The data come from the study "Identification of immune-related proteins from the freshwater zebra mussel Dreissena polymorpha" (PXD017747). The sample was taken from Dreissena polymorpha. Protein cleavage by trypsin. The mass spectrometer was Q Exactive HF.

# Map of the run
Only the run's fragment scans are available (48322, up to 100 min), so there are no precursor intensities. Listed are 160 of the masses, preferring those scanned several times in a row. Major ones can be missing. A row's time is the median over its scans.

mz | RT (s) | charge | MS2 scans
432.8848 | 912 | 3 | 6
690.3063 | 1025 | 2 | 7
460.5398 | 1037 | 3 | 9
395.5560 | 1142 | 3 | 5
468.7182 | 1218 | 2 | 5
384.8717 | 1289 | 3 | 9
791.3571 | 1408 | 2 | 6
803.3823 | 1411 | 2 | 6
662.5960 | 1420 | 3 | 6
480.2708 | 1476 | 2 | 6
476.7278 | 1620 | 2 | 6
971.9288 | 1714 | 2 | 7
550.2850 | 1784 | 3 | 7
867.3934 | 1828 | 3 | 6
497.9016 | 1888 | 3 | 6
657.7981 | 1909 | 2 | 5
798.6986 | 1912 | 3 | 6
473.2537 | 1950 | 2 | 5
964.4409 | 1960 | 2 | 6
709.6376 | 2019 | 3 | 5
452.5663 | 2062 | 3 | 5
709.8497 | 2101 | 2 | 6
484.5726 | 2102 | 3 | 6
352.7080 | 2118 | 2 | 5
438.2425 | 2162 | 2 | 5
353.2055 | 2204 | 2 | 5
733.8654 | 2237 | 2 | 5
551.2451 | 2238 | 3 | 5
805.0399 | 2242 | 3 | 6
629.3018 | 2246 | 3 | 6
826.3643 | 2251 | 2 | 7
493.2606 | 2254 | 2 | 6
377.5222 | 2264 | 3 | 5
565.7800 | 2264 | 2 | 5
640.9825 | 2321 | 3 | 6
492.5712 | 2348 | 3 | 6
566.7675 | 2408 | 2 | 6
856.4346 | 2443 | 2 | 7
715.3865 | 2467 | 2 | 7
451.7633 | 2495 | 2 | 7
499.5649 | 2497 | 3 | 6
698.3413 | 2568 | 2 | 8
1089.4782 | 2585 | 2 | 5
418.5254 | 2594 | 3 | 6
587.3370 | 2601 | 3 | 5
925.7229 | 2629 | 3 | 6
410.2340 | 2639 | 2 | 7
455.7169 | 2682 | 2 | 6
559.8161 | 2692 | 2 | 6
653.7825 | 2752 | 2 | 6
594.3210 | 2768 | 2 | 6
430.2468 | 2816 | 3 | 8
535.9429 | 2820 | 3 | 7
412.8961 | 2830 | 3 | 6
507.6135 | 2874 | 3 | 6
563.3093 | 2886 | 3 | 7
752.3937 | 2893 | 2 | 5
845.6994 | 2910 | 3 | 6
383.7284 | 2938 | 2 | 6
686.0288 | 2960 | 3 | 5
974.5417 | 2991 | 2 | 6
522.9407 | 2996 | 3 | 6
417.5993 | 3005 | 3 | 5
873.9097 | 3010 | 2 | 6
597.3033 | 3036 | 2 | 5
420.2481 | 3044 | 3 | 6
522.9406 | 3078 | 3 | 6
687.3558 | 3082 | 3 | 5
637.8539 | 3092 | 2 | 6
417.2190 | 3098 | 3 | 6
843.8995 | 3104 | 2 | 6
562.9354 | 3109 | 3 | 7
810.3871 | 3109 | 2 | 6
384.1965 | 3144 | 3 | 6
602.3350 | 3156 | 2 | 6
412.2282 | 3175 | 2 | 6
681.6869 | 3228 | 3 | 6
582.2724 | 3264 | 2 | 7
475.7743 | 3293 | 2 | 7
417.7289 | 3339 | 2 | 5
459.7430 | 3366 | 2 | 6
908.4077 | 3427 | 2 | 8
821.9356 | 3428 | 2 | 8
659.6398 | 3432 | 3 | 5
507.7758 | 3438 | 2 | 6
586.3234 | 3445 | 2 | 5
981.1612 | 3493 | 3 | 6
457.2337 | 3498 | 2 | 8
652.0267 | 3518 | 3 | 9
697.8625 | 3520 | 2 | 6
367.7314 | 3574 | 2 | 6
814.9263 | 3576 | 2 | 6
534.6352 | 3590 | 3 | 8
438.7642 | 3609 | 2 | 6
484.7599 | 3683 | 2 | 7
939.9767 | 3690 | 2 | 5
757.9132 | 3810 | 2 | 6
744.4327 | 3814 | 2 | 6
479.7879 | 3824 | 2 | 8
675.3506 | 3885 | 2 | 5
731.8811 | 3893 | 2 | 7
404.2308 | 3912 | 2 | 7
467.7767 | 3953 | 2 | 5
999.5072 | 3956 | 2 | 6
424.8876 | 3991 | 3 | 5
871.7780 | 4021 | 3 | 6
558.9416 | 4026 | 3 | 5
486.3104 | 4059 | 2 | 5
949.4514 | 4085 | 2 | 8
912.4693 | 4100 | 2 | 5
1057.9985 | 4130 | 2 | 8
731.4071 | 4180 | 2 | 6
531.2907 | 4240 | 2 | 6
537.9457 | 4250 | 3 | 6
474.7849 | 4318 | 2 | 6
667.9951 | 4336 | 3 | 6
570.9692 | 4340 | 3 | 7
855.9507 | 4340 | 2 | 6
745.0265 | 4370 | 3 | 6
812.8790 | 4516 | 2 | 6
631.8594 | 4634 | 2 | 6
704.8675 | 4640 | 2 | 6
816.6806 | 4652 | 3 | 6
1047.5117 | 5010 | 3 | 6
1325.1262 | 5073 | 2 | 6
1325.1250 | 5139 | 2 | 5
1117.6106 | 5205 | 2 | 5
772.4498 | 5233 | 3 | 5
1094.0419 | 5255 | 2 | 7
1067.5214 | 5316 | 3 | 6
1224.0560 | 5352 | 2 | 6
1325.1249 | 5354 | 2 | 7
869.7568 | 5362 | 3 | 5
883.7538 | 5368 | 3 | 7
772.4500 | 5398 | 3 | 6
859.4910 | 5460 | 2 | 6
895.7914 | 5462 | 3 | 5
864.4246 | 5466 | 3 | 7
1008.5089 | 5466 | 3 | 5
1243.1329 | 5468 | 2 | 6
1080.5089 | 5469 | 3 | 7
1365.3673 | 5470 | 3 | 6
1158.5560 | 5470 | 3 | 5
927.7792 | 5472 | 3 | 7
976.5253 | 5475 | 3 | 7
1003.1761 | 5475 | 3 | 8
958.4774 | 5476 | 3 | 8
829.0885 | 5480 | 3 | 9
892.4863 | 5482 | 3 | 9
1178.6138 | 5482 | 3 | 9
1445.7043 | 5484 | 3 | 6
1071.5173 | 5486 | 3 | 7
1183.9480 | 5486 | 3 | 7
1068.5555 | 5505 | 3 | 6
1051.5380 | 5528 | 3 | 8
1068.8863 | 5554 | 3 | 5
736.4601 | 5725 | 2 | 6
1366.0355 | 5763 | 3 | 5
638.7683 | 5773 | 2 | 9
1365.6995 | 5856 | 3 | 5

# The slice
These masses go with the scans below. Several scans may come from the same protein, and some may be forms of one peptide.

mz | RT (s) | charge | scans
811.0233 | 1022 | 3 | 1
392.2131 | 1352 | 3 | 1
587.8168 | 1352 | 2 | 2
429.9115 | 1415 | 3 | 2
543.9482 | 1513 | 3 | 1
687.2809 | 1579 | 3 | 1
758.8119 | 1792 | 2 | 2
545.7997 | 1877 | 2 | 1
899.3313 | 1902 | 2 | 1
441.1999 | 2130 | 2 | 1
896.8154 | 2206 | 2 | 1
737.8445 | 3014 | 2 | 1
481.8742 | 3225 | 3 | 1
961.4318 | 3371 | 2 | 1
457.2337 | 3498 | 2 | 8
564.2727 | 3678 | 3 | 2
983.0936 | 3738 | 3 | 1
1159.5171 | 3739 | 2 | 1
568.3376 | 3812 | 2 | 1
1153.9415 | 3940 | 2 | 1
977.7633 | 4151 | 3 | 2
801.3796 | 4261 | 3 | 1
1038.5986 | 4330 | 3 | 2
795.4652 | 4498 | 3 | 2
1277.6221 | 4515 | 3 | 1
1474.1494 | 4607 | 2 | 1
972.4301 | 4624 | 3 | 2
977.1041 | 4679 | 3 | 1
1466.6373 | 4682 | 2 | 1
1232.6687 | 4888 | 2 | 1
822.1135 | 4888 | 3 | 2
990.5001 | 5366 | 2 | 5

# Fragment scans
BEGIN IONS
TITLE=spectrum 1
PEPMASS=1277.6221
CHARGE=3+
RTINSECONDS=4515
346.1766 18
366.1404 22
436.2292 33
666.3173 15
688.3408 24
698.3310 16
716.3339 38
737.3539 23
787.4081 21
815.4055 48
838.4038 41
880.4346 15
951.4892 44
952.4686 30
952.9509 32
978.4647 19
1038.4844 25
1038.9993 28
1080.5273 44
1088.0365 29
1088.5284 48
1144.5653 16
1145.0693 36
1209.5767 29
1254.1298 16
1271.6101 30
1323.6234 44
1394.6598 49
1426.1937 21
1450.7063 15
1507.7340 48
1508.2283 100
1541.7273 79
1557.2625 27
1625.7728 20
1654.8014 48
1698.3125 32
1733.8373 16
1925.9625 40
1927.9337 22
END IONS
Peptide: YSIAGSHVYTSGARPSGPDTAVIFANEELTATEFGGR via the M+2 peak
Confidence in the match: confident
Other candidates: -
Protein: Uncharacterized protein (DPMN_031324, A0A9D4RH80)
Labelled peaks:
346.1766  b3-H2O
436.2292  y4
666.3173  y6
688.3408  a7
698.3310  b7-H2O
716.3339  b7
737.3539  y7
787.4081  a8
815.4055  b8
838.4038  y8
951.4892  y9
978.4647  b9
1038.4844  b21++
1080.5273  y10
1088.0365  b22++
1144.5653  b23++
1145.0693  b23++ isotope
1209.5767  y11
1323.6234  y12
1394.6598  y13
1426.1937  y28++
1450.7063  b14
1507.7340  y29++
1508.2283  y29++ isotope
1541.7273  y14
1557.2625  y30++
1625.7728  y31++
1654.8014  y15
1925.9625  y18

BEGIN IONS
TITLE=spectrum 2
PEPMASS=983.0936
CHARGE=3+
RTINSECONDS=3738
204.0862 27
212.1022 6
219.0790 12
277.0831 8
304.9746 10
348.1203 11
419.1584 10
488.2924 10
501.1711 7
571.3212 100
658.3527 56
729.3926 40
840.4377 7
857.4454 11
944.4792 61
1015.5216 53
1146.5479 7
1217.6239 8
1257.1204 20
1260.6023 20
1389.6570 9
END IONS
Peptide: AM[Oxidation]EAGGQTTFC[Carbamidomethyl]LQM[Oxidation]ENMASQASPGIER
Confidence in the match: fairly confident
Other candidates: -
Protein: Alpha-2-macroglobulin (DPMN_107739, A0A9D4K7I7)
Labelled peaks:
219.0790  b2
277.0831  internal M[Oxidation]E
348.1203  b3
419.1584  b4
571.3212  y5
658.3527  y6
729.3926  y7
840.4377  y8-NH3
857.4454  y8
944.4792  y9
1015.5216  y10
1146.5479  y11
1260.6023  y12
1389.6570  y13

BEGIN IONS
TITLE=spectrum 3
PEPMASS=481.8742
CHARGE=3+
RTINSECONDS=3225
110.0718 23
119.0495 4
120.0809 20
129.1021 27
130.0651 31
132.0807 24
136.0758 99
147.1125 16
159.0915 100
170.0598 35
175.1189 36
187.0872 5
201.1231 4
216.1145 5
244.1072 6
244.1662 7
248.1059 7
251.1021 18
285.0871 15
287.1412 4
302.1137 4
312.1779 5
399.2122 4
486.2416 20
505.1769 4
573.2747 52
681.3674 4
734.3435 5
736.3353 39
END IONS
Peptide: WDYGWYSSSHR
Confidence in the match: confident
Other candidates: -
Protein: Alpha-2-macroglobulin (DPMN_107739, A0A9D4K7I7)
Labelled peaks:
110.0718  H immonium
136.0758  Y immonium
159.0915  W immonium
175.1189  y1
216.1145  internal GW-CO
244.1072  internal GW
251.1021  internal YS
287.1412  y5++
302.1137  b2
312.1779  y2
399.2122  y3
486.2416  y4
573.2747  y5
736.3353  y6

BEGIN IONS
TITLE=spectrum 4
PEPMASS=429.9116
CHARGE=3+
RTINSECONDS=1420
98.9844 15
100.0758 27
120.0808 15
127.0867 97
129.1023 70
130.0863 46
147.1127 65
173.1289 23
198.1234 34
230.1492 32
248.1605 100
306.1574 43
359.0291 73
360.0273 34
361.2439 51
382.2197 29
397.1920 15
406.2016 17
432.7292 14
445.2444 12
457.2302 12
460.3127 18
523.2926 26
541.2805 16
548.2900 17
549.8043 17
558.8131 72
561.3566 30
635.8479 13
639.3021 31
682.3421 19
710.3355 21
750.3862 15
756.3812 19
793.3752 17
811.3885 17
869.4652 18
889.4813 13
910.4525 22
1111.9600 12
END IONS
Peptide: [Carbamyl]-KARPC[Carbamidomethyl]ATVITK
Confidence in the match: tentative
Other candidates: K[Carbamyl]ARPC[Carbamidomethyl]ATVITK (doubtful)
Protein: Alpha-2-macroglobulin (DPMN_107739, A0A9D4K7I7)
Labelled peaks for the leading candidate:
129.1023  y1-H2O
130.0863  y1-NH3
147.1127  y1
230.1492  y2-H2O
248.1605  y2
361.2439  y3
382.2197  b3-NH3
406.2016  b7-NH3++
445.2444  y8++
460.3127  y4
523.2926  y9++
549.8043  y10-H2O++
558.8131  y10++
561.3566  y5
639.3021  b5-NH3
710.3355  b6-NH3
811.3885  b7-NH3
889.4813  y8
910.4525  b8-NH3

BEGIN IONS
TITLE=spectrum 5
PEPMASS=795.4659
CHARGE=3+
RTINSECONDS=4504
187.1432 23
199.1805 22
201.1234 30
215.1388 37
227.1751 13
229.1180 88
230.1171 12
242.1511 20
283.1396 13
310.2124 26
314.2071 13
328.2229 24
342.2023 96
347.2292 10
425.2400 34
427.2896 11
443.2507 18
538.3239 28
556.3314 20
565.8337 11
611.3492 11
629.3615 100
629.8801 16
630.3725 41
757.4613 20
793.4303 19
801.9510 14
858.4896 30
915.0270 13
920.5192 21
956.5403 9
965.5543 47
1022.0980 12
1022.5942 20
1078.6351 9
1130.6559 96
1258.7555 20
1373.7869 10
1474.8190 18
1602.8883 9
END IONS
Peptide: IDLITLIQTDKPIYKPGQTVK
Confidence in the match: confident
Other candidates: -
Protein: Alpha-2-macroglobulin (DPMN_107739, A0A9D4K7I7)
Labelled peaks:
187.1432  internal IT-CO
199.1805  internal LI-CO
201.1234  a2
215.1388  internal IT
227.1751  internal LI
229.1180  b2
242.1511  internal IQ
283.1396  internal PGQ
310.2124  internal LIT-H2O
314.2071  a3
328.2229  internal LIT
342.2023  b3
347.2292  y3
443.2507  internal DLIT
538.3239  b5-H2O
556.3314  b5
565.8337  y10++
611.3492  y6-H2O
629.3615  y6
629.8801  y11++
757.4613  y7
793.4303  y14-NH3++
801.9510  y14++
858.4896  y15++
915.0270  y16++
920.5192  y8
956.5403  y17-H2O++
965.5543  y17++
1022.0980  y18++
1022.5942  y18++ isotope
1078.6351  y19++
1130.6559  y10
1258.7555  y11
1373.7869  y12
1474.8190  y13
1602.8883  y14

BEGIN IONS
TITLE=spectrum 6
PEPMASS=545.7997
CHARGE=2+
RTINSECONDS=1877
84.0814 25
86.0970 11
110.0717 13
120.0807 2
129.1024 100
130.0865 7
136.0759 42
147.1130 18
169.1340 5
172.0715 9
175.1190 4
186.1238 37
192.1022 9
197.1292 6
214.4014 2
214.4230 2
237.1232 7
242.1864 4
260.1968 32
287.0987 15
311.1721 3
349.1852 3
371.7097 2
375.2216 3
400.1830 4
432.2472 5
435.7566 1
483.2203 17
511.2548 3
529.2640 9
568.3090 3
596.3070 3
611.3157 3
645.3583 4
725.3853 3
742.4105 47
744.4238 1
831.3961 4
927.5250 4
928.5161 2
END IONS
Peptide: YGKPVNGDLK
Confidence in the match: confident
Other candidates: -
Protein: Alpha-2-macroglobulin (DPMN_107739, A0A9D4K7I7)
Labelled peaks:
84.0814  K-NH3 immonium
86.0970  L/I immonium
129.1024  y1-H2O
130.0865  y1-NH3
136.0759  Y immonium
147.1130  y1
169.1340  internal PV-CO
172.0715  internal NG
186.1238  internal GK
197.1292  internal PV
242.1864  y2-H2O
260.1968  y2
287.0987  internal NGD
311.1721  internal PVN
349.1852  b3
371.7097  y7++
375.2216  y3
400.1830  internal NGDL
432.2472  y4
435.7566  y8++
483.2203  internal PVNGD
529.2640  y5-NH3
596.3070  internal PVNGDL
645.3583  y6
725.3853  y7-NH3
742.4105  y7
831.3961  b8
927.5250  y9

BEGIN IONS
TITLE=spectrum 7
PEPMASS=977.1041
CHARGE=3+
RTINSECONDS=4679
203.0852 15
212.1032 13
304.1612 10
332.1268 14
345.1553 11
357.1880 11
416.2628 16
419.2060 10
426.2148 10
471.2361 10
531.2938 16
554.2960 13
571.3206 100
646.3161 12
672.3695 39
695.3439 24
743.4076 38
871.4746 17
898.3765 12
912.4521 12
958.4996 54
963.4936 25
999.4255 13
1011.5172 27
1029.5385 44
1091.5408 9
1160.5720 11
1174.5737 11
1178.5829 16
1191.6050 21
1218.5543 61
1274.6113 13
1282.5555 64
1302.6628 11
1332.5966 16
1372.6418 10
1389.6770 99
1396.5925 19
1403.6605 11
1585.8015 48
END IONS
Peptide: no reliable match

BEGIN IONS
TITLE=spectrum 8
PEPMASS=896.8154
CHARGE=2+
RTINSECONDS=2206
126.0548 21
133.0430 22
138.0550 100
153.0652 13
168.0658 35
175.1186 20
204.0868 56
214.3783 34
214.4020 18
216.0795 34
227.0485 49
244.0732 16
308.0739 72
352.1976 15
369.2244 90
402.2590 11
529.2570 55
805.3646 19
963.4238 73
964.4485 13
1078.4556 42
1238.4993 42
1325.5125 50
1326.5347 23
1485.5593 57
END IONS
Peptide: C[Carbamidomethyl]M[Oxidation]C[Carbamidomethyl]SC[Carbamidomethyl]DGTFEC[Carbamidomethyl]PPR
Confidence in the match: confident
Other candidates: -
Protein: Uncharacterized protein (DPMN_031324, A0A9D4RH80)
Labelled peaks:
133.0430  a1
175.1186  y1
244.0732  b2-CH4SO
308.0739  b2
352.1976  y3-NH3
369.2244  y3
529.2570  y4
805.3646  y6
963.4238  y8
1078.4556  y9
1238.4993  y10
1325.5125  y11
1485.5593  y12

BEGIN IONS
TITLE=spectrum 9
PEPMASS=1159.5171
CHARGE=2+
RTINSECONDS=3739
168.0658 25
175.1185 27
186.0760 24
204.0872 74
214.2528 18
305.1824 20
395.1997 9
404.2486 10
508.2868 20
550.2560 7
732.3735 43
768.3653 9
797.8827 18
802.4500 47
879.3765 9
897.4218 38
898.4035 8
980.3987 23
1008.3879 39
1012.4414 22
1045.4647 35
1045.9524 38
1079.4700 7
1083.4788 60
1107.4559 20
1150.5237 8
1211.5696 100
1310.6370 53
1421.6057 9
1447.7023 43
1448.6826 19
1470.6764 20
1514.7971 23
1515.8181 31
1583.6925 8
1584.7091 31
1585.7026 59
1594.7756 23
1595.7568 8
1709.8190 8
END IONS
Peptide: IDGC[Carbamidomethyl]YDFHVKADEM[Oxidation]ELGFR
Confidence in the match: confident
Other candidates: -
Protein: Alpha-2-macroglobulin (DPMN_107739, A0A9D4K7I7)
Labelled peaks:
175.1185  y1
768.3653  y6
797.8827  y13++
897.4218  y7
980.3987  a8
1008.3879  b8
1012.4414  y8
1045.4647  y17++
1083.4788  y9
1107.4559  b9
1150.5237  prec-H2O++
1211.5696  y10
1310.6370  y11
1421.6057  b12
1447.7023  y12
1594.7756  y13
1709.8190  y14

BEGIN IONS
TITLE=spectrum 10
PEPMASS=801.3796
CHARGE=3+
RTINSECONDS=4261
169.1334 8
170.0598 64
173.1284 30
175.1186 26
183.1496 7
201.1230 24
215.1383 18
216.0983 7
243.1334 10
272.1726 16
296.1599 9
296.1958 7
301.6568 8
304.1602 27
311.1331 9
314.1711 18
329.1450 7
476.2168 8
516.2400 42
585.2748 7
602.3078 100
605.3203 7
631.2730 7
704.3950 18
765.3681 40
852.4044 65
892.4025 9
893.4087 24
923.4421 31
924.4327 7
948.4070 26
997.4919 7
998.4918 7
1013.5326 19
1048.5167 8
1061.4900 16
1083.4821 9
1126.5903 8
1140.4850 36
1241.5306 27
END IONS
Peptide: VTFDKLPSC[Carbamidomethyl]ITGC[Carbamidomethyl]ASYPLC[Carbamidomethyl]GR
Confidence in the match: confident
Other candidates: -
Protein: Uncharacterized protein (DPMN_076663, A0A9D4BQQ0)
Labelled peaks:
173.1284  a2
175.1186  y1
201.1230  b2
215.1383  internal IT
296.1599  b5++
301.6568  y5++
516.2400  b9-NH3++
585.2748  y5-NH3
602.3078  y5
704.3950  b6
765.3681  y6
852.4044  y7
892.4025  b16-NH3++
923.4421  y8
1048.5167  b9
1083.4821  y9
1140.4850  y10
1241.5306  y11

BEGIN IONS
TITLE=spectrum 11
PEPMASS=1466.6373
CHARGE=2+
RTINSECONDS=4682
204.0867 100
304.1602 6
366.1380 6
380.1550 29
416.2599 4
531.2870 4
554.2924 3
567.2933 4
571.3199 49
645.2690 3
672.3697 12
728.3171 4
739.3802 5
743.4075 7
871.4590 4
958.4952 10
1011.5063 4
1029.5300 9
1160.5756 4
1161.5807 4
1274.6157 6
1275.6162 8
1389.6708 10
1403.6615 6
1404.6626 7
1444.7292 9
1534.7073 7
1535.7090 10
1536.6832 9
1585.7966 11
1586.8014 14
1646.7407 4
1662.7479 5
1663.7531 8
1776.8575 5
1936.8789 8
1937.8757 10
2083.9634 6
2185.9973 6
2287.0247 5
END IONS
Peptide: AMEAGGQTTFC[Carbamidomethyl]LQM[Oxidation]ENMASQASPGIER via the M+1 peak
Confidence in the match: tentative
Other candidates: AMEAGGQTTFC[Carbamidomethyl]LQMENM[Oxidation]ASQASPGIER via the M+1 peak (doubtful)
Protein: Alpha-2-macroglobulin (DPMN_107739, A0A9D4K7I7), if the peptide is right
Labelled peaks for the leading candidate:
304.1602  y2
554.2924  y5-NH3
571.3199  y5
645.2690  b7
728.3171  b8-H2O
1536.6832  y14
1646.7407  y15-H2O
1937.8757  y17
2185.9973  y19
2287.0247  y20

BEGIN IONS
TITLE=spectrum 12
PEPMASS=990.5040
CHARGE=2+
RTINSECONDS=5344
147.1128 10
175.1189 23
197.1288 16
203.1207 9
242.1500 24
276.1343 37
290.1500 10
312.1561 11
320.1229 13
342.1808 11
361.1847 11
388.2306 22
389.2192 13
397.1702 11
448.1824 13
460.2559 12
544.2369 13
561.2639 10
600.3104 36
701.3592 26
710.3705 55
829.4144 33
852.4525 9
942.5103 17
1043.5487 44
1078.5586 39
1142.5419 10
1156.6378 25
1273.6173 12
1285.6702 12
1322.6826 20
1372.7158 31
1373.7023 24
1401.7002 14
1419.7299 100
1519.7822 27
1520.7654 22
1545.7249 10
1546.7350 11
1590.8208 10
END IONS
Peptide: AAVFAFSEITIQTPDNVR via the M+1 peak
Confidence in the match: fairly confident
Other candidates: -
Protein: Alpha-2-macroglobulin (DPMN_107739, A0A9D4K7I7)
Labelled peaks:
175.1189  y1
242.1500  b3
388.2306  y3
389.2192  b4
460.2559  b5
600.3104  y5
701.3592  y6
829.4144  y7
1043.5487  y9
1156.6378  y10
1285.6702  y11
1372.7158  y12
1519.7822  y13
1590.8208  y14

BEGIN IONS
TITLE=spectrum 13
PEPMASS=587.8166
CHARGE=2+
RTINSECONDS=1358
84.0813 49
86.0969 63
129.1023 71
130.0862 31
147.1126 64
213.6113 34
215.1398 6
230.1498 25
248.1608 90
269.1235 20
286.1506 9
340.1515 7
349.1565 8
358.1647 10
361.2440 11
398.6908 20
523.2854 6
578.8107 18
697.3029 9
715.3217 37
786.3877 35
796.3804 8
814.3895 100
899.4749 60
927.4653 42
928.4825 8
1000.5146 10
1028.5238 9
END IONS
Peptide: ERPC[Carbamidomethyl]ATVITK
Confidence in the match: confident
Other candidates: -
Protein: a variant or close relative of Alpha-2-macroglobulin (DPMN_107739, A0A9D4K7I7)
Labelled peaks:
84.0813  K-NH3 immonium
86.0969  L/I immonium
129.1023  y1-H2O
130.0862  y1-NH3
147.1126  y1
215.1398  internal IT
230.1498  y2-H2O
248.1608  y2
269.1235  b2-NH3
286.1506  b2
349.1565  b6-H2O++
358.1647  b6++
361.2440  y3
398.6908  b7-H2O++
523.2854  y9++
578.8107  prec-H2O++
697.3029  b6-H2O
715.3217  b6
786.3877  a7
796.3804  b7-H2O
814.3895  b7
899.4749  a8
927.4653  b8
1028.5238  b9

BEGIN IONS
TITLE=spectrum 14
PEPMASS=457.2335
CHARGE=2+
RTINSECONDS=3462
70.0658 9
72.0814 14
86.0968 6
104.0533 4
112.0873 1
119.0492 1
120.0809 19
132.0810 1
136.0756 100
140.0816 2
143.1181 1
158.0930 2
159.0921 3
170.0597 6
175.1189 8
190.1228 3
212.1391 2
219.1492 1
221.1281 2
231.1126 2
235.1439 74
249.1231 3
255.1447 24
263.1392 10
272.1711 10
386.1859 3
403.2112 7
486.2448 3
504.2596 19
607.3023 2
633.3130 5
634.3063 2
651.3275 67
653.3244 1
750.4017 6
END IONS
Peptide: YVFTMPR
Confidence in the match: confident
Other candidates: -
Protein: Alpha-2-macroglobulin (DPMN_107739, A0A9D4K7I7)
Labelled peaks:
70.0658  P immonium
72.0814  V immonium
104.0533  M immonium
112.0873  R-NH3 immonium
120.0809  F immonium
136.0756  Y immonium
158.0930  y1-NH3
175.1189  y1
221.1281  internal FT-CO
231.1126  internal FT-H2O
235.1439  a2
249.1231  internal FT
255.1447  y2-NH3
263.1392  b2
272.1711  y2
386.1859  y3-NH3
403.2112  y3
486.2448  y4-H2O
504.2596  y4
633.3130  y5-H2O
634.3063  y5-NH3
651.3275  y5
750.4017  y6

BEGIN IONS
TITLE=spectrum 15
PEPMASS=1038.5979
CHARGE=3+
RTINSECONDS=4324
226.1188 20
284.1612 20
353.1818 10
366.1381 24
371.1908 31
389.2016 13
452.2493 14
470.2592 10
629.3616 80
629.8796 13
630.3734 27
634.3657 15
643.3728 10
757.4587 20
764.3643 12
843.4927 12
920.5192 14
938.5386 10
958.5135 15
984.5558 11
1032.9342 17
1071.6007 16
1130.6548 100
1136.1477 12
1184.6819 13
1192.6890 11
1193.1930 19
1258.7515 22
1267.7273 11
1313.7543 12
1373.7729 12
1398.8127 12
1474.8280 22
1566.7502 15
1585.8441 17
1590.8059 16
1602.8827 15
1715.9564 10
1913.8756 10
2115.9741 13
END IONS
Against scan 5, this peptide measures about 729.40 Da heavier. The peaks in common include scan 5's y7, y8, y10, y11, y11++, y12, y13 and y14. Moved by the same mass: scan 5's b2 to 958.5135 (b9 here), b3 to 1071.6007 (b10 here).
Peptide: TTVSVNKIDLITLIQTDKPIYKPGQTVK
Confidence in the match: confident
Other candidates: -
Protein: Alpha-2-macroglobulin (DPMN_107739, A0A9D4K7I7)
Labelled peaks:
284.1612  b3-H2O
371.1908  b4-H2O
389.2016  b4
452.2493  y8-NH3++
470.2592  b5-H2O
629.3616  y6
629.8796  y11++
634.3657  b12-H2O++
643.3728  b12++
757.4587  y7
843.4927  b8
920.5192  y8
958.5135  b9
1032.9342  prec-NH3+++
1071.6007  b10
1130.6548  y10
1136.1477  y20++
1184.6819  b11
1192.6890  y21++
1193.1930  y21++ isotope
1258.7515  y11
1267.7273  b12-H2O
1313.7543  y23++
1373.7729  y12
1398.8127  b13
1474.8280  y13
1585.8441  y14-NH3
1602.8827  y14
1715.9564  y15

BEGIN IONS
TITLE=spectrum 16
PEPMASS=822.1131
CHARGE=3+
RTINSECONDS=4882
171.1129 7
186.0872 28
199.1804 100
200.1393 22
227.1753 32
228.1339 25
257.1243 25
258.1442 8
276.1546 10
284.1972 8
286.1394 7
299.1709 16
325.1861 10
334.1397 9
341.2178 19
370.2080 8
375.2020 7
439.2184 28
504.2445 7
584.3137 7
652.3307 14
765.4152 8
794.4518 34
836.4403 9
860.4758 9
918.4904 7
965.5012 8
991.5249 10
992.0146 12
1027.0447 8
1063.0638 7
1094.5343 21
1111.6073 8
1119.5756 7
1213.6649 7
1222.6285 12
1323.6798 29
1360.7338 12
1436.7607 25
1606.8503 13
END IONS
Peptide: LINAAFDLGIITKEEALNVYEK
Confidence in the match: confident
Other candidates: -
Protein: Uncharacterized protein (DPMN_158039, A0A9D4IPF3)
Labelled peaks:
171.1129  internal LG
186.0872  internal NA
199.1804  a2
200.1393  internal IN-CO
227.1753  b2
228.1339  internal IN
257.1243  internal NAA
258.1442  y2-H2O
276.1546  y2
284.1972  internal LGI
286.1394  internal DLG
299.1709  internal INA
334.1397  internal AFD
341.2178  b3
370.2080  internal INAA
439.2184  y3
652.3307  y5
765.4152  y6
860.4758  y15++
965.5012  y8
991.5249  y17++
1027.0447  y18++
1094.5343  y9
1119.5756  y20++
1222.6285  y10
1323.6798  y11
1436.7607  y12

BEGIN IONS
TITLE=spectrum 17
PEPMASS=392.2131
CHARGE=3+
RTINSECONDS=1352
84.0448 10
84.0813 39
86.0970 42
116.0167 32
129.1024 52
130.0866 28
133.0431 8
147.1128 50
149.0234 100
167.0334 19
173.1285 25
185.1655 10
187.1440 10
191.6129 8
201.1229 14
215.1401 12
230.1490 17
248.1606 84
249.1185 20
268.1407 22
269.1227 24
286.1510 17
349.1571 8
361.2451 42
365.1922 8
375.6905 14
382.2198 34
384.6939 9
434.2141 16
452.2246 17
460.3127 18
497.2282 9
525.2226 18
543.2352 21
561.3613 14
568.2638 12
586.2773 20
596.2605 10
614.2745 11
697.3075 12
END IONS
Same neutral mass as scan 13, at another charge and at about the same time. Recurring here: scan 13's b2, y1, y2 and y3.
Peptide: ERPC[Carbamidomethyl]ATVITK
Confidence in the match: confident
Other candidates: -
Protein: a variant or close relative of Alpha-2-macroglobulin (DPMN_107739, A0A9D4K7I7)
Labelled peaks:
84.0448  E-H2O immonium
84.0813  K-NH3 immonium
86.0970  L/I immonium
129.1024  y1-H2O
130.0866  y1-NH3
133.0431  C(cam) immonium
147.1128  y1
173.1285  internal TV-CO
187.1440  internal IT-CO
201.1229  internal TV
215.1401  internal IT
230.1490  y2-H2O
248.1606  y2
268.1407  b2-H2O
269.1227  b2-NH3
286.1510  b2
349.1571  b6-H2O++
361.2451  y3
365.1922  b3-H2O
460.3127  y4
525.2226  b4-H2O
543.2352  b4
561.3613  y5
586.2773  a5
596.2605  b5-H2O
614.2745  b5
697.3075  b6-H2O

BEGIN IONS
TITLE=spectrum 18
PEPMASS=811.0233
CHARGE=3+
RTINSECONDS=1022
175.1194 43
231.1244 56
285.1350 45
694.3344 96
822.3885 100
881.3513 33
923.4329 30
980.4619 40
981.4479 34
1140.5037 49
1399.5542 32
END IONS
Peptide: SKHFAVTC[Carbamidomethyl]TGSDC[Carbamidomethyl]GTQGSSC[Carbamidomethyl]KR
Confidence in the match: fairly confident
Other candidates: -
Protein: Uncharacterized protein (DPMN_031324, A0A9D4RH80)
Labelled peaks:
175.1194  y1
285.1350  internal HF
694.3344  y6
822.3885  y7
881.3513  y16++
923.4329  y8
980.4619  y9
1140.5037  y10
1399.5542  y13

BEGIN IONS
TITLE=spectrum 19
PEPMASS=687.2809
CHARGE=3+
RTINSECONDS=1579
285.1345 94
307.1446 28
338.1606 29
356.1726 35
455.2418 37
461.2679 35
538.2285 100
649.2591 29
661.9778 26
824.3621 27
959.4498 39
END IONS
Peptide: HFAVTC[Carbamidomethyl]TGSDC[Carbamidomethyl]GTQGSSC[Carbamidomethyl]K
Confidence in the match: fairly confident
Other candidates: -
Protein: Uncharacterized protein (DPMN_031324, A0A9D4RH80)
Labelled peaks:
285.1345  b2
307.1446  y2
338.1606  b3-H2O
356.1726  b3
455.2418  b4
538.2285  y5
649.2591  y6-NH3
824.3621  y8

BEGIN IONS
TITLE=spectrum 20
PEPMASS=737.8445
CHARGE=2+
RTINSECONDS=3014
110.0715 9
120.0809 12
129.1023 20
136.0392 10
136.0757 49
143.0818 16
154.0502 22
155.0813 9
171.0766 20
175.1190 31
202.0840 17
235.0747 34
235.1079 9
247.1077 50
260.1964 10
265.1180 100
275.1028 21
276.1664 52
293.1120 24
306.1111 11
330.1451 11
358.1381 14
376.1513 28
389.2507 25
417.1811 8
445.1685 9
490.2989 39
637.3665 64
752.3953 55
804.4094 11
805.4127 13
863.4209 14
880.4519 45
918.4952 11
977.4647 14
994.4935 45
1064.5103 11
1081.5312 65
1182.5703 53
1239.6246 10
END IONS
Peptide: EYTSNQDFTLTR
Confidence in the match: confident
Other candidates: -
Protein: Uncharacterized protein (DPMN_031324, A0A9D4RH80)
Labelled peaks:
120.0809  F immonium
136.0757  Y immonium
175.1190  y1
202.0840  internal SN
265.1180  a2
275.1028  b2-H2O
276.1664  y2
293.1120  b2
358.1381  internal NQD
376.1513  b3-H2O
389.2507  y3
445.1685  internal SNQD
490.2989  y4
637.3665  y5
752.3953  y6
863.4209  y7-NH3
880.4519  y7
977.4647  y8-NH3
994.4935  y8
1064.5103  y9-NH3
1081.5312  y9
1182.5703  y10

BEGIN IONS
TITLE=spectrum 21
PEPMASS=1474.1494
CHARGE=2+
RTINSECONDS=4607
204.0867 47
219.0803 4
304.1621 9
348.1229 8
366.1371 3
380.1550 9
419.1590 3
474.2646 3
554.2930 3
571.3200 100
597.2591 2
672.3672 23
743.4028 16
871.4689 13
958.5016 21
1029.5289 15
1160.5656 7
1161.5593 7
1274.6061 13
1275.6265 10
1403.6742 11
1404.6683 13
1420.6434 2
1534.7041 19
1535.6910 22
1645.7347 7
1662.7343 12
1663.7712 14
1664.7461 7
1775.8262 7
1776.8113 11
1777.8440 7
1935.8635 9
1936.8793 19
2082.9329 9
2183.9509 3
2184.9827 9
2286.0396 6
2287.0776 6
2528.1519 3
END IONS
Peptide: AM[Oxidation]EAGGQTTFC[Carbamidomethyl]LQMENM[Oxidation]ASQASPGIER
Confidence in the match: tentative
Other candidates: AM[Oxidation]EAGGQTTFC[Carbamidomethyl]LQM[Oxidation]ENMASQASPGIER (tentative)
Protein: Alpha-2-macroglobulin (DPMN_107739, A0A9D4K7I7)
Labelled peaks for the leading candidate:
219.0803  b2
304.1621  y2
348.1229  b3
419.1590  b4
474.2646  y4
554.2930  y5-NH3
571.3200  y5
1664.7461  y15
1777.8440  y16

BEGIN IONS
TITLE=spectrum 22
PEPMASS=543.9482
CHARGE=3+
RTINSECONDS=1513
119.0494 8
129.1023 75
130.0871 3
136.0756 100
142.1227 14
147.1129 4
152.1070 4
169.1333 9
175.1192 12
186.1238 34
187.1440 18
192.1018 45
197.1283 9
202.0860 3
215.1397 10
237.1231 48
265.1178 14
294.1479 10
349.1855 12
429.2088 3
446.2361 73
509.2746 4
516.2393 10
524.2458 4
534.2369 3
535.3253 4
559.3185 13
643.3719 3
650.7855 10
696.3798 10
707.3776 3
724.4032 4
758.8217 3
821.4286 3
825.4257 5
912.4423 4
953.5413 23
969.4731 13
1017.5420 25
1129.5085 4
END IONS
Peptide: YTYGKPVNGDLKM[Oxidation]K
Confidence in the match: confident
Other candidates: -
Protein: Alpha-2-macroglobulin (DPMN_107739, A0A9D4K7I7)
Labelled peaks:
129.1023  y1-H2O
130.0871  y1-NH3
136.0756  Y immonium
147.1129  y1
237.1231  a2
265.1178  b2
294.1479  y2
349.1855  internal YGK
509.2746  y9++
535.3253  y4
707.3776  y6
821.4286  y7
953.5413  y9-CH4SO
1017.5420  y9

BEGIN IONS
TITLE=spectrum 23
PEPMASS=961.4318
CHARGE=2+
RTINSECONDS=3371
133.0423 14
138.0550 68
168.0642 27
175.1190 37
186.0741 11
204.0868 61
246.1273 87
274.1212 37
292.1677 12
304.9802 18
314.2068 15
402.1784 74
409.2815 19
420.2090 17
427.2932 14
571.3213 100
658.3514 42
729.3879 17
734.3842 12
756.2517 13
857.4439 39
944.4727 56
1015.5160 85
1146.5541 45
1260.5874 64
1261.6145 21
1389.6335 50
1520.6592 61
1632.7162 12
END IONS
Against scan 2, the neutral mass is about 1025.41 Da lighter. Shared peaks include scan 2's y6, y7, y8, y9, y10, y11, y12 and y13.
Peptide: C[Carbamidomethyl]LQMENMASQASPGIER
Confidence in the match: confident
Other candidates: -
Protein: Alpha-2-macroglobulin (DPMN_107739, A0A9D4K7I7)
Labelled peaks:
133.0423  a1
175.1190  y1
246.1273  a2
274.1212  b2
402.1784  b3
571.3213  y5
658.3514  y6
729.3879  y7
857.4439  y8
944.4727  y9
1015.5160  y10
1146.5541  y11
1260.5874  y12
1389.6335  y13
1520.6592  y14

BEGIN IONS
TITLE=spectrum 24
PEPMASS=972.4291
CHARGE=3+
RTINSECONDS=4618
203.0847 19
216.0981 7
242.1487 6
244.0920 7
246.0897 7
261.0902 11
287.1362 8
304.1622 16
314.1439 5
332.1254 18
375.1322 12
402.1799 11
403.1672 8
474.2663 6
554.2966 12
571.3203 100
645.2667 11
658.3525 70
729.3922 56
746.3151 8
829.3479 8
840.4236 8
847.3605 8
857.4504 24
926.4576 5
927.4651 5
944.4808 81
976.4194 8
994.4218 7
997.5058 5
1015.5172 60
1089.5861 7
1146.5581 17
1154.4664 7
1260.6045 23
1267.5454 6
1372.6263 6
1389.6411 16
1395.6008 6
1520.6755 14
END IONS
Relative to scan 2, this peptide measures about 31.99 Da lighter. Shared peaks include scan 2's y6, y7, y8, y9, y10, y11, y12 and y13.
Peptide: AMEAGGQTTFC[Carbamidomethyl]LQMENMASQASPGIER
Confidence in the match: confident
Other candidates: -
Protein: Alpha-2-macroglobulin (DPMN_107739, A0A9D4K7I7)
Labelled peaks:
203.0847  b2
216.0981  internal SQ
242.1487  internal LQ
244.0920  internal EN
246.0897  internal NM
261.0902  internal ME
287.1362  y2-NH3
304.1622  y2
314.1439  internal AGGQ
332.1254  b3
375.1322  internal MEN
402.1799  internal C[Carbamidomethyl]LQ
403.1672  b4
474.2663  y4
554.2966  y5-NH3
571.3203  y5
645.2667  b7
658.3525  y6
729.3922  y7
746.3151  b8
829.3479  b9-H2O
840.4236  y8-NH3
847.3605  b9
857.4504  y8
927.4651  y9-NH3
944.4808  y9
976.4194  b10-H2O
994.4218  b10
997.5058  y10-H2O
1015.5172  y10
1146.5581  y11
1154.4664  b11
1260.6045  y12
1267.5454  b12
1372.6263  y13-NH3
1389.6411  y13
1395.6008  b13
1520.6755  y14

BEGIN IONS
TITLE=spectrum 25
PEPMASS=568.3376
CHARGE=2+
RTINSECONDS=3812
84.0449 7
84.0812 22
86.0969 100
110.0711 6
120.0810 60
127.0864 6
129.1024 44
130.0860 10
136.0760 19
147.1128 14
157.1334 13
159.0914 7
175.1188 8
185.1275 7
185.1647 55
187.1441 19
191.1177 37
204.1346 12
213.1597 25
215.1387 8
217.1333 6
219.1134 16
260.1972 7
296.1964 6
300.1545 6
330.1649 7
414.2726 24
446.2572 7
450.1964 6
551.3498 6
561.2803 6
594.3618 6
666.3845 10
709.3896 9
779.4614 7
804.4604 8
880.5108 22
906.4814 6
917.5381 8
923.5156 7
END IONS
Peptide: VLTIDYK[Carbamyl]LK
Confidence in the match: fairly confident
Other candidates: -
Protein: Alpha-2-macroglobulin (DPMN_107739, A0A9D4K7I7)
Labelled peaks:
84.0812  K-NH3 immonium
86.0969  L/I immonium
129.1024  y1-H2O
130.0860  y1-NH3
136.0760  Y immonium
147.1128  y1
185.1647  a2
187.1441  internal LT-CO
213.1597  b2
215.1387  internal LT
260.1972  y2
296.1964  b3-H2O
330.1649  internal TID
414.2726  y3-NH3
450.1964  internal DYK[Carbamyl]
594.3618  y4
709.3896  y5
804.4604  y6-H2O
923.5156  y7

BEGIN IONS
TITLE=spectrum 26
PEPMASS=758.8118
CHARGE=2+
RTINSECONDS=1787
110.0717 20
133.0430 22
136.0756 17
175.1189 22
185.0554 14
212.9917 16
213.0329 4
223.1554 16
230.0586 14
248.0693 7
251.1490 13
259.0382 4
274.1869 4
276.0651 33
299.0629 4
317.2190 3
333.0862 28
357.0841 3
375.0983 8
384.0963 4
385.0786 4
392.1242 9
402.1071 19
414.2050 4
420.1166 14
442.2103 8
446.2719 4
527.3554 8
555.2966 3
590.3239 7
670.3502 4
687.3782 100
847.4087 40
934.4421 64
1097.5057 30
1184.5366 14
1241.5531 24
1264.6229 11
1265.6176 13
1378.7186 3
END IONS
Peptide: C[Carbamidomethyl]DGSYSC[Carbamidomethyl]PGSTAVR
Confidence in the match: confident
Other candidates: -
Protein: Uncharacterized protein (DPMN_031324, A0A9D4RH80)
Labelled peaks:
133.0430  a1
136.0756  Y immonium
175.1189  y1
248.0693  a2
274.1869  y2
276.0651  b2
333.0862  b3
392.1242  a4
402.1071  b4-H2O
420.1166  b4
446.2719  y4
590.3239  y6
670.3502  y7-NH3
687.3782  y7
847.4087  y8
934.4421  y9
1097.5057  y10
1184.5366  y11
1241.5531  y12

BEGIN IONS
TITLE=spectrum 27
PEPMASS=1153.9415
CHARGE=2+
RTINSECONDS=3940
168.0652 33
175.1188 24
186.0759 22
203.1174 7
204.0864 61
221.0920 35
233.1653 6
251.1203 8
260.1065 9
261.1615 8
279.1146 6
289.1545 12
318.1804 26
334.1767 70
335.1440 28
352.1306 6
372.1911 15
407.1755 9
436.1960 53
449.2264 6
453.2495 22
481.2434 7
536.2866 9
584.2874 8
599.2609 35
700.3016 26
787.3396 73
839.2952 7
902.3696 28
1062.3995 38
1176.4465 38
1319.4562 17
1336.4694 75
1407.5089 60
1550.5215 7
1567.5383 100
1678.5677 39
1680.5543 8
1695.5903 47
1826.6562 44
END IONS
Peptide: YGLFMQC[Carbamidomethyl]AC[Carbamidomethyl]NC[Carbamidomethyl]DSTYTC[Carbamidomethyl]R
Confidence in the match: confident
Other candidates: -
Protein: Uncharacterized protein (DPMN_031324, A0A9D4RH80)
Labelled peaks:
175.1188  y1
221.0920  b2
233.1653  internal LF-CO
251.1203  internal FM-CO
260.1065  internal MQ
261.1615  internal LF
279.1146  internal FM
318.1804  internal GLF
334.1767  b3
335.1440  y2
407.1755  internal FMQ
436.1960  y3
453.2495  a4
481.2434  b4
599.2609  y4
700.3016  y5
787.3396  y6
839.2952  y13-H2O++
902.3696  y7
1062.3995  y8
1176.4465  y9
1319.4562  y10-NH3
1336.4694  y10
1407.5089  y11
1550.5215  y12-NH3
1567.5383  y12
1678.5677  y13-NH3
1695.5903  y13
1826.6562  y14

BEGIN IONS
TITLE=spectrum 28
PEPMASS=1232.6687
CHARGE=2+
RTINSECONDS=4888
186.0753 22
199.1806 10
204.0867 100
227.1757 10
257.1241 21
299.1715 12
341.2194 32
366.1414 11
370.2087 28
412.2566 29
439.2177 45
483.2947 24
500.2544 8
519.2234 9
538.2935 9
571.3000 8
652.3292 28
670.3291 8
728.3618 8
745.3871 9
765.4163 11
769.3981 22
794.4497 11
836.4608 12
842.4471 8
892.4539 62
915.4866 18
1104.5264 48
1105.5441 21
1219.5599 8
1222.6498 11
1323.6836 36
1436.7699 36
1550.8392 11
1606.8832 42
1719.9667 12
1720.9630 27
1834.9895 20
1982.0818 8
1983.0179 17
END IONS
Same neutral mass as scan 16, in a different charge state and at about the same time. The peaks in common include scan 16's b2, b3, y3, y5, y6, y10, y11 and y12.
Peptide: LINAAFDLGIITKEEALNVYEK
Confidence in the match: confident
Other candidates: -
Protein: Uncharacterized protein (DPMN_158039, A0A9D4IPF3)
Labelled peaks:
199.1806  a2
227.1757  b2
257.1241  internal NAA
299.1715  internal INA
341.2194  b3
370.2087  internal INAA
412.2566  b4
439.2177  y3
483.2947  b5
538.2935  y4
652.3292  y5
728.3618  b7-NH3
745.3871  b7
765.4163  y6
836.4608  y7
915.4866  b9
1222.6498  y10
1323.6836  y11
1436.7699  y12
1606.8832  y14
1719.9667  y15
1834.9895  y16
1982.0818  y17

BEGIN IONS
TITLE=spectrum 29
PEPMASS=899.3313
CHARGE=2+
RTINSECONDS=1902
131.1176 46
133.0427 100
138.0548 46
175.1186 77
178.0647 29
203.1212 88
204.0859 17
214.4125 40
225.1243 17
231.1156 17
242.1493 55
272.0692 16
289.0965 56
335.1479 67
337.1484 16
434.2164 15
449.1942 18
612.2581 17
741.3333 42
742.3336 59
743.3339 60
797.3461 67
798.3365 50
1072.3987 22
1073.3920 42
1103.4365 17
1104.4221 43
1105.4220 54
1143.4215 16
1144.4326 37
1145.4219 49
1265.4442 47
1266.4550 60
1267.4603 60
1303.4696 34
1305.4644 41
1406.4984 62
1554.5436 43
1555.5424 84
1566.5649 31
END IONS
Peptide: MVC[Carbamidomethyl]TC[Carbamidomethyl]AC[Carbamidomethyl]DGQYNC[Carbamidomethyl]R via the M+3 peak
Confidence in the match: confident
Other candidates: -
Protein: Uncharacterized protein (DPMN_031324, A0A9D4RH80)
Labelled peaks:
133.0427  C(cam) immonium
175.1186  y1
203.1212  a2
231.1156  b2
335.1479  y2
449.1942  y3
612.2581  y4
797.3461  y6
1072.3987  y8
1143.4215  y9
1144.4326  y9 isotope
1303.4696  y10

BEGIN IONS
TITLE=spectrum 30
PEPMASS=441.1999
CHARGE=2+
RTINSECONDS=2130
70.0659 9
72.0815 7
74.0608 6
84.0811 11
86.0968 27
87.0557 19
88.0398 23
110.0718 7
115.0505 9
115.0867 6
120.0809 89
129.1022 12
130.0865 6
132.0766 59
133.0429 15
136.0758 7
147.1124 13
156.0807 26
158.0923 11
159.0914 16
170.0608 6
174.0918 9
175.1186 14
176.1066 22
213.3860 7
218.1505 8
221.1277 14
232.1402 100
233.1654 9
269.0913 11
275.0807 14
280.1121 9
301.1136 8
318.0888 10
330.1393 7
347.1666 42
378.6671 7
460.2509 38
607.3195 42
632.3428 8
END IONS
Peptide: NC[Carbamidomethyl]FIDGR
Confidence in the match: confident
Other candidates: -
Protein: Uncharacterized protein (DPMN_031324, A0A9D4RH80)
Labelled peaks:
86.0968  L/I immonium
87.0557  a1
88.0398  D immonium
120.0809  F immonium
133.0429  C(cam) immonium
158.0923  y1-NH3
175.1186  y1
232.1402  y2
275.0807  b2
330.1393  y3-NH3
347.1666  y3
460.2509  y4
607.3195  y5

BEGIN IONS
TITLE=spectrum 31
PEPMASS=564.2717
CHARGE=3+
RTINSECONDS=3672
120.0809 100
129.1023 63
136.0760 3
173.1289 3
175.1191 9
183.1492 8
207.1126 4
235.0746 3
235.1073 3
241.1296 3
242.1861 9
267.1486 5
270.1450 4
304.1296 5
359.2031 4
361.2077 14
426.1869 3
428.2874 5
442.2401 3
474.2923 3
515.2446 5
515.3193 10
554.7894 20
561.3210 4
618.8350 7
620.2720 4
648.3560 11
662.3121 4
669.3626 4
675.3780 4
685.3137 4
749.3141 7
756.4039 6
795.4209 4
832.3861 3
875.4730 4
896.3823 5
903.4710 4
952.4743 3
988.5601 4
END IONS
Peptide: SM[Oxidation]KGEAEFFSSIKVD
Confidence in the match: confident
Other candidates: -
Protein: Uncharacterized protein (DPMN_158039, A0A9D4IPF3)
Labelled peaks:
120.0809  F immonium
207.1126  internal FS-CO
235.0746  b2
235.1073  internal FS
242.1861  internal IK
361.2077  y3
428.2874  internal SIKV
474.2923  y4
561.3210  y5
620.2720  b6
648.3560  y6
685.3137  b7-CH4SO
749.3141  b7
795.4209  y7
832.3861  b8-CH4SO
896.3823  b8

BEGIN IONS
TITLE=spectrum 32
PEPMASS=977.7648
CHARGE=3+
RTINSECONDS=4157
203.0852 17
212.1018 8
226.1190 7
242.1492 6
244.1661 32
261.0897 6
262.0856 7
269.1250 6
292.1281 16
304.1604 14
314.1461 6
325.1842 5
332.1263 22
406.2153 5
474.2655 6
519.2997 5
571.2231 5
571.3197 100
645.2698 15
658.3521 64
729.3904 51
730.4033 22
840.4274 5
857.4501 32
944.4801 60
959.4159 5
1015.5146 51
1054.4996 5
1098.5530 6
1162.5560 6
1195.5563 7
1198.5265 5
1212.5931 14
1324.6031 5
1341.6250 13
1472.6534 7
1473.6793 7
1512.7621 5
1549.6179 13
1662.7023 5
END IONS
Compared with scan 2, the neutral mass is about 15.99 Da lighter. Recurring here: that scan's y5, y6, y7, y8, y9 and y10. Shifted by that mass: scan 2's b3 to 332.1263.
Peptide: AMEAGGQTTFC[Carbamidomethyl]LQMENM[Oxidation]ASQASPGIER
Confidence in the match: leaning
Other candidates: AMEAGGQTTFC[Carbamidomethyl]LQM[Oxidation]ENMASQASPGIER (doubtful)
Protein: Alpha-2-macroglobulin (DPMN_107739, A0A9D4K7I7)
Labelled peaks for the leading candidate:
203.0852  b2
242.1492  internal LQ
261.0897  internal ME
262.0856  internal NM[Oxidation]
304.1604  y2
314.1461  internal AGGQ
332.1263  b3
474.2655  y4
571.3197  y5
645.2698  b7
658.3521  y6
729.3904  y7
840.4274  y8-NH3
857.4501  y8
944.4801  y9
1015.5146  y10
1098.5530  y11-CH4SO
1162.5560  y11
1212.5931  y12-CH4SO

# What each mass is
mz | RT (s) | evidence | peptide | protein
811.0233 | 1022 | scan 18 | SKHFAVTC[Carbamidomethyl]TGSDC[Carbamidomethyl]GTQGSSC[Carbamidomethyl]KR | Uncharacterized protein (A0A9D4RH80)
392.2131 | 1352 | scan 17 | ERPC[Carbamidomethyl]ATVITK | a variant or close relative of Alpha-2-macroglobulin (A0A9D4K7I7)
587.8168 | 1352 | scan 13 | ERPC[Carbamidomethyl]ATVITK | a variant or close relative of Alpha-2-macroglobulin (A0A9D4K7I7)
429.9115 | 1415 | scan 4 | [Carbamyl]-KARPC[Carbamidomethyl]ATVITK (site uncertain) | Alpha-2-macroglobulin (A0A9D4K7I7)
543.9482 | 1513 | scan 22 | YTYGKPVNGDLKM[Oxidation]K | Alpha-2-macroglobulin (A0A9D4K7I7)
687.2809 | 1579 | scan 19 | HFAVTC[Carbamidomethyl]TGSDC[Carbamidomethyl]GTQGSSC[Carbamidomethyl]K | Uncharacterized protein (A0A9D4RH80)
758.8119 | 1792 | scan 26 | C[Carbamidomethyl]DGSYSC[Carbamidomethyl]PGSTAVR | Uncharacterized protein (A0A9D4RH80)
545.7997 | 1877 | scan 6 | YGKPVNGDLK | Alpha-2-macroglobulin (A0A9D4K7I7)
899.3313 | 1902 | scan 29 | MVC[Carbamidomethyl]TC[Carbamidomethyl]AC[Carbamidomethyl]DGQYNC[Carbamidomethyl]R via the M+3 peak | Uncharacterized protein (A0A9D4RH80)
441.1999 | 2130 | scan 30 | NC[Carbamidomethyl]FIDGR | Uncharacterized protein (A0A9D4RH80)
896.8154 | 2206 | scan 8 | C[Carbamidomethyl]M[Oxidation]C[Carbamidomethyl]SC[Carbamidomethyl]DGTFEC[Carbamidomethyl]PPR | Uncharacterized protein (A0A9D4RH80)
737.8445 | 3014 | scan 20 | EYTSNQDFTLTR | Uncharacterized protein (A0A9D4RH80)
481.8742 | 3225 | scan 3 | WDYGWYSSSHR | Alpha-2-macroglobulin (A0A9D4K7I7)
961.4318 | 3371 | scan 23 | C[Carbamidomethyl]LQMENMASQASPGIER | Alpha-2-macroglobulin (A0A9D4K7I7)
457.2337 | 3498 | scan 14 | YVFTMPR | Alpha-2-macroglobulin (A0A9D4K7I7)
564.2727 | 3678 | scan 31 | SM[Oxidation]KGEAEFFSSIKVD | Uncharacterized protein (A0A9D4IPF3)
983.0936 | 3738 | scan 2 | AM[Oxidation]EAGGQTTFC[Carbamidomethyl]LQM[Oxidation]ENMASQASPGIER | Alpha-2-macroglobulin (A0A9D4K7I7)
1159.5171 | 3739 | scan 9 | IDGC[Carbamidomethyl]YDFHVKADEM[Oxidation]ELGFR | Alpha-2-macroglobulin (A0A9D4K7I7)
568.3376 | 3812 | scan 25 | VLTIDYK[Carbamyl]LK | Alpha-2-macroglobulin (A0A9D4K7I7)
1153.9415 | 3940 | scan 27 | YGLFMQC[Carbamidomethyl]AC[Carbamidomethyl]NC[Carbamidomethyl]DSTYTC[Carbamidomethyl]R | Uncharacterized protein (A0A9D4RH80)
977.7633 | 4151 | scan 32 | AMEAGGQTTFC[Carbamidomethyl]LQMENM[Oxidation]ASQASPGIER (site uncertain) | Alpha-2-macroglobulin (A0A9D4K7I7)
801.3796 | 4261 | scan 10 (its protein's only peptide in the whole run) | VTFDKLPSC[Carbamidomethyl]ITGC[Carbamidomethyl]ASYPLC[Carbamidomethyl]GR | Uncharacterized protein (A0A9D4BQQ0) (rests on one peptide)
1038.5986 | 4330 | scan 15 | TTVSVNKIDLITLIQTDKPIYKPGQTVK | Alpha-2-macroglobulin (A0A9D4K7I7)
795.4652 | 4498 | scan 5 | IDLITLIQTDKPIYKPGQTVK | Alpha-2-macroglobulin (A0A9D4K7I7)
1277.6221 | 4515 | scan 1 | YSIAGSHVYTSGARPSGPDTAVIFANEELTATEFGGR via the M+2 peak | Uncharacterized protein (A0A9D4RH80)
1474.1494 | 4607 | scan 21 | AM[Oxidation]EAGGQTTFC[Carbamidomethyl]LQMENM[Oxidation]ASQASPGIER (site uncertain) | Alpha-2-macroglobulin (A0A9D4K7I7)
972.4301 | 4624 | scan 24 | AMEAGGQTTFC[Carbamidomethyl]LQMENMASQASPGIER | Alpha-2-macroglobulin (A0A9D4K7I7)
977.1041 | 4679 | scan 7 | unknown | -
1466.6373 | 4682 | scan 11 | AMEAGGQTTFC[Carbamidomethyl]LQM[Oxidation]ENMASQASPGIER via the M+1 peak (only a guess) | Alpha-2-macroglobulin (A0A9D4K7I7), if the peptide is right
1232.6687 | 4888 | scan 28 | LINAAFDLGIITKEEALNVYEK | Uncharacterized protein (A0A9D4IPF3)
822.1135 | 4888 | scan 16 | LINAAFDLGIITKEEALNVYEK | Uncharacterized protein (A0A9D4IPF3)
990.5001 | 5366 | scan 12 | AAVFAFSEITIQTPDNVR via the M+1 peak | Alpha-2-macroglobulin (A0A9D4K7I7)

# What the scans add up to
- Scans 1, 8, 18, 19, 20, 26, 27, 29 and 30: 9 peptides of Uncharacterized protein (DPMN_031324, A0A9D4RH80). These scans cover residues 2316-2351, 2370-2387, 2449-2467, 2618-2654, 2744-2757 and 2808-2821 of its 3067 residues.
- Scans 2, 3, 4, 5, 6, 9, 12, 13, 14, 15, 17, 21, 22, 23, 24, 25 and 32: 13 peptides of Alpha-2-macroglobulin (DPMN_107739, A0A9D4K7I7) or of its close relatives. Scan 11 may belong here too.
- Scans 16, 28 and 31: 2 peptides of Uncharacterized protein (DPMN_158039, A0A9D4IPF3). These scans cover residues 88-124 of its 124 residues.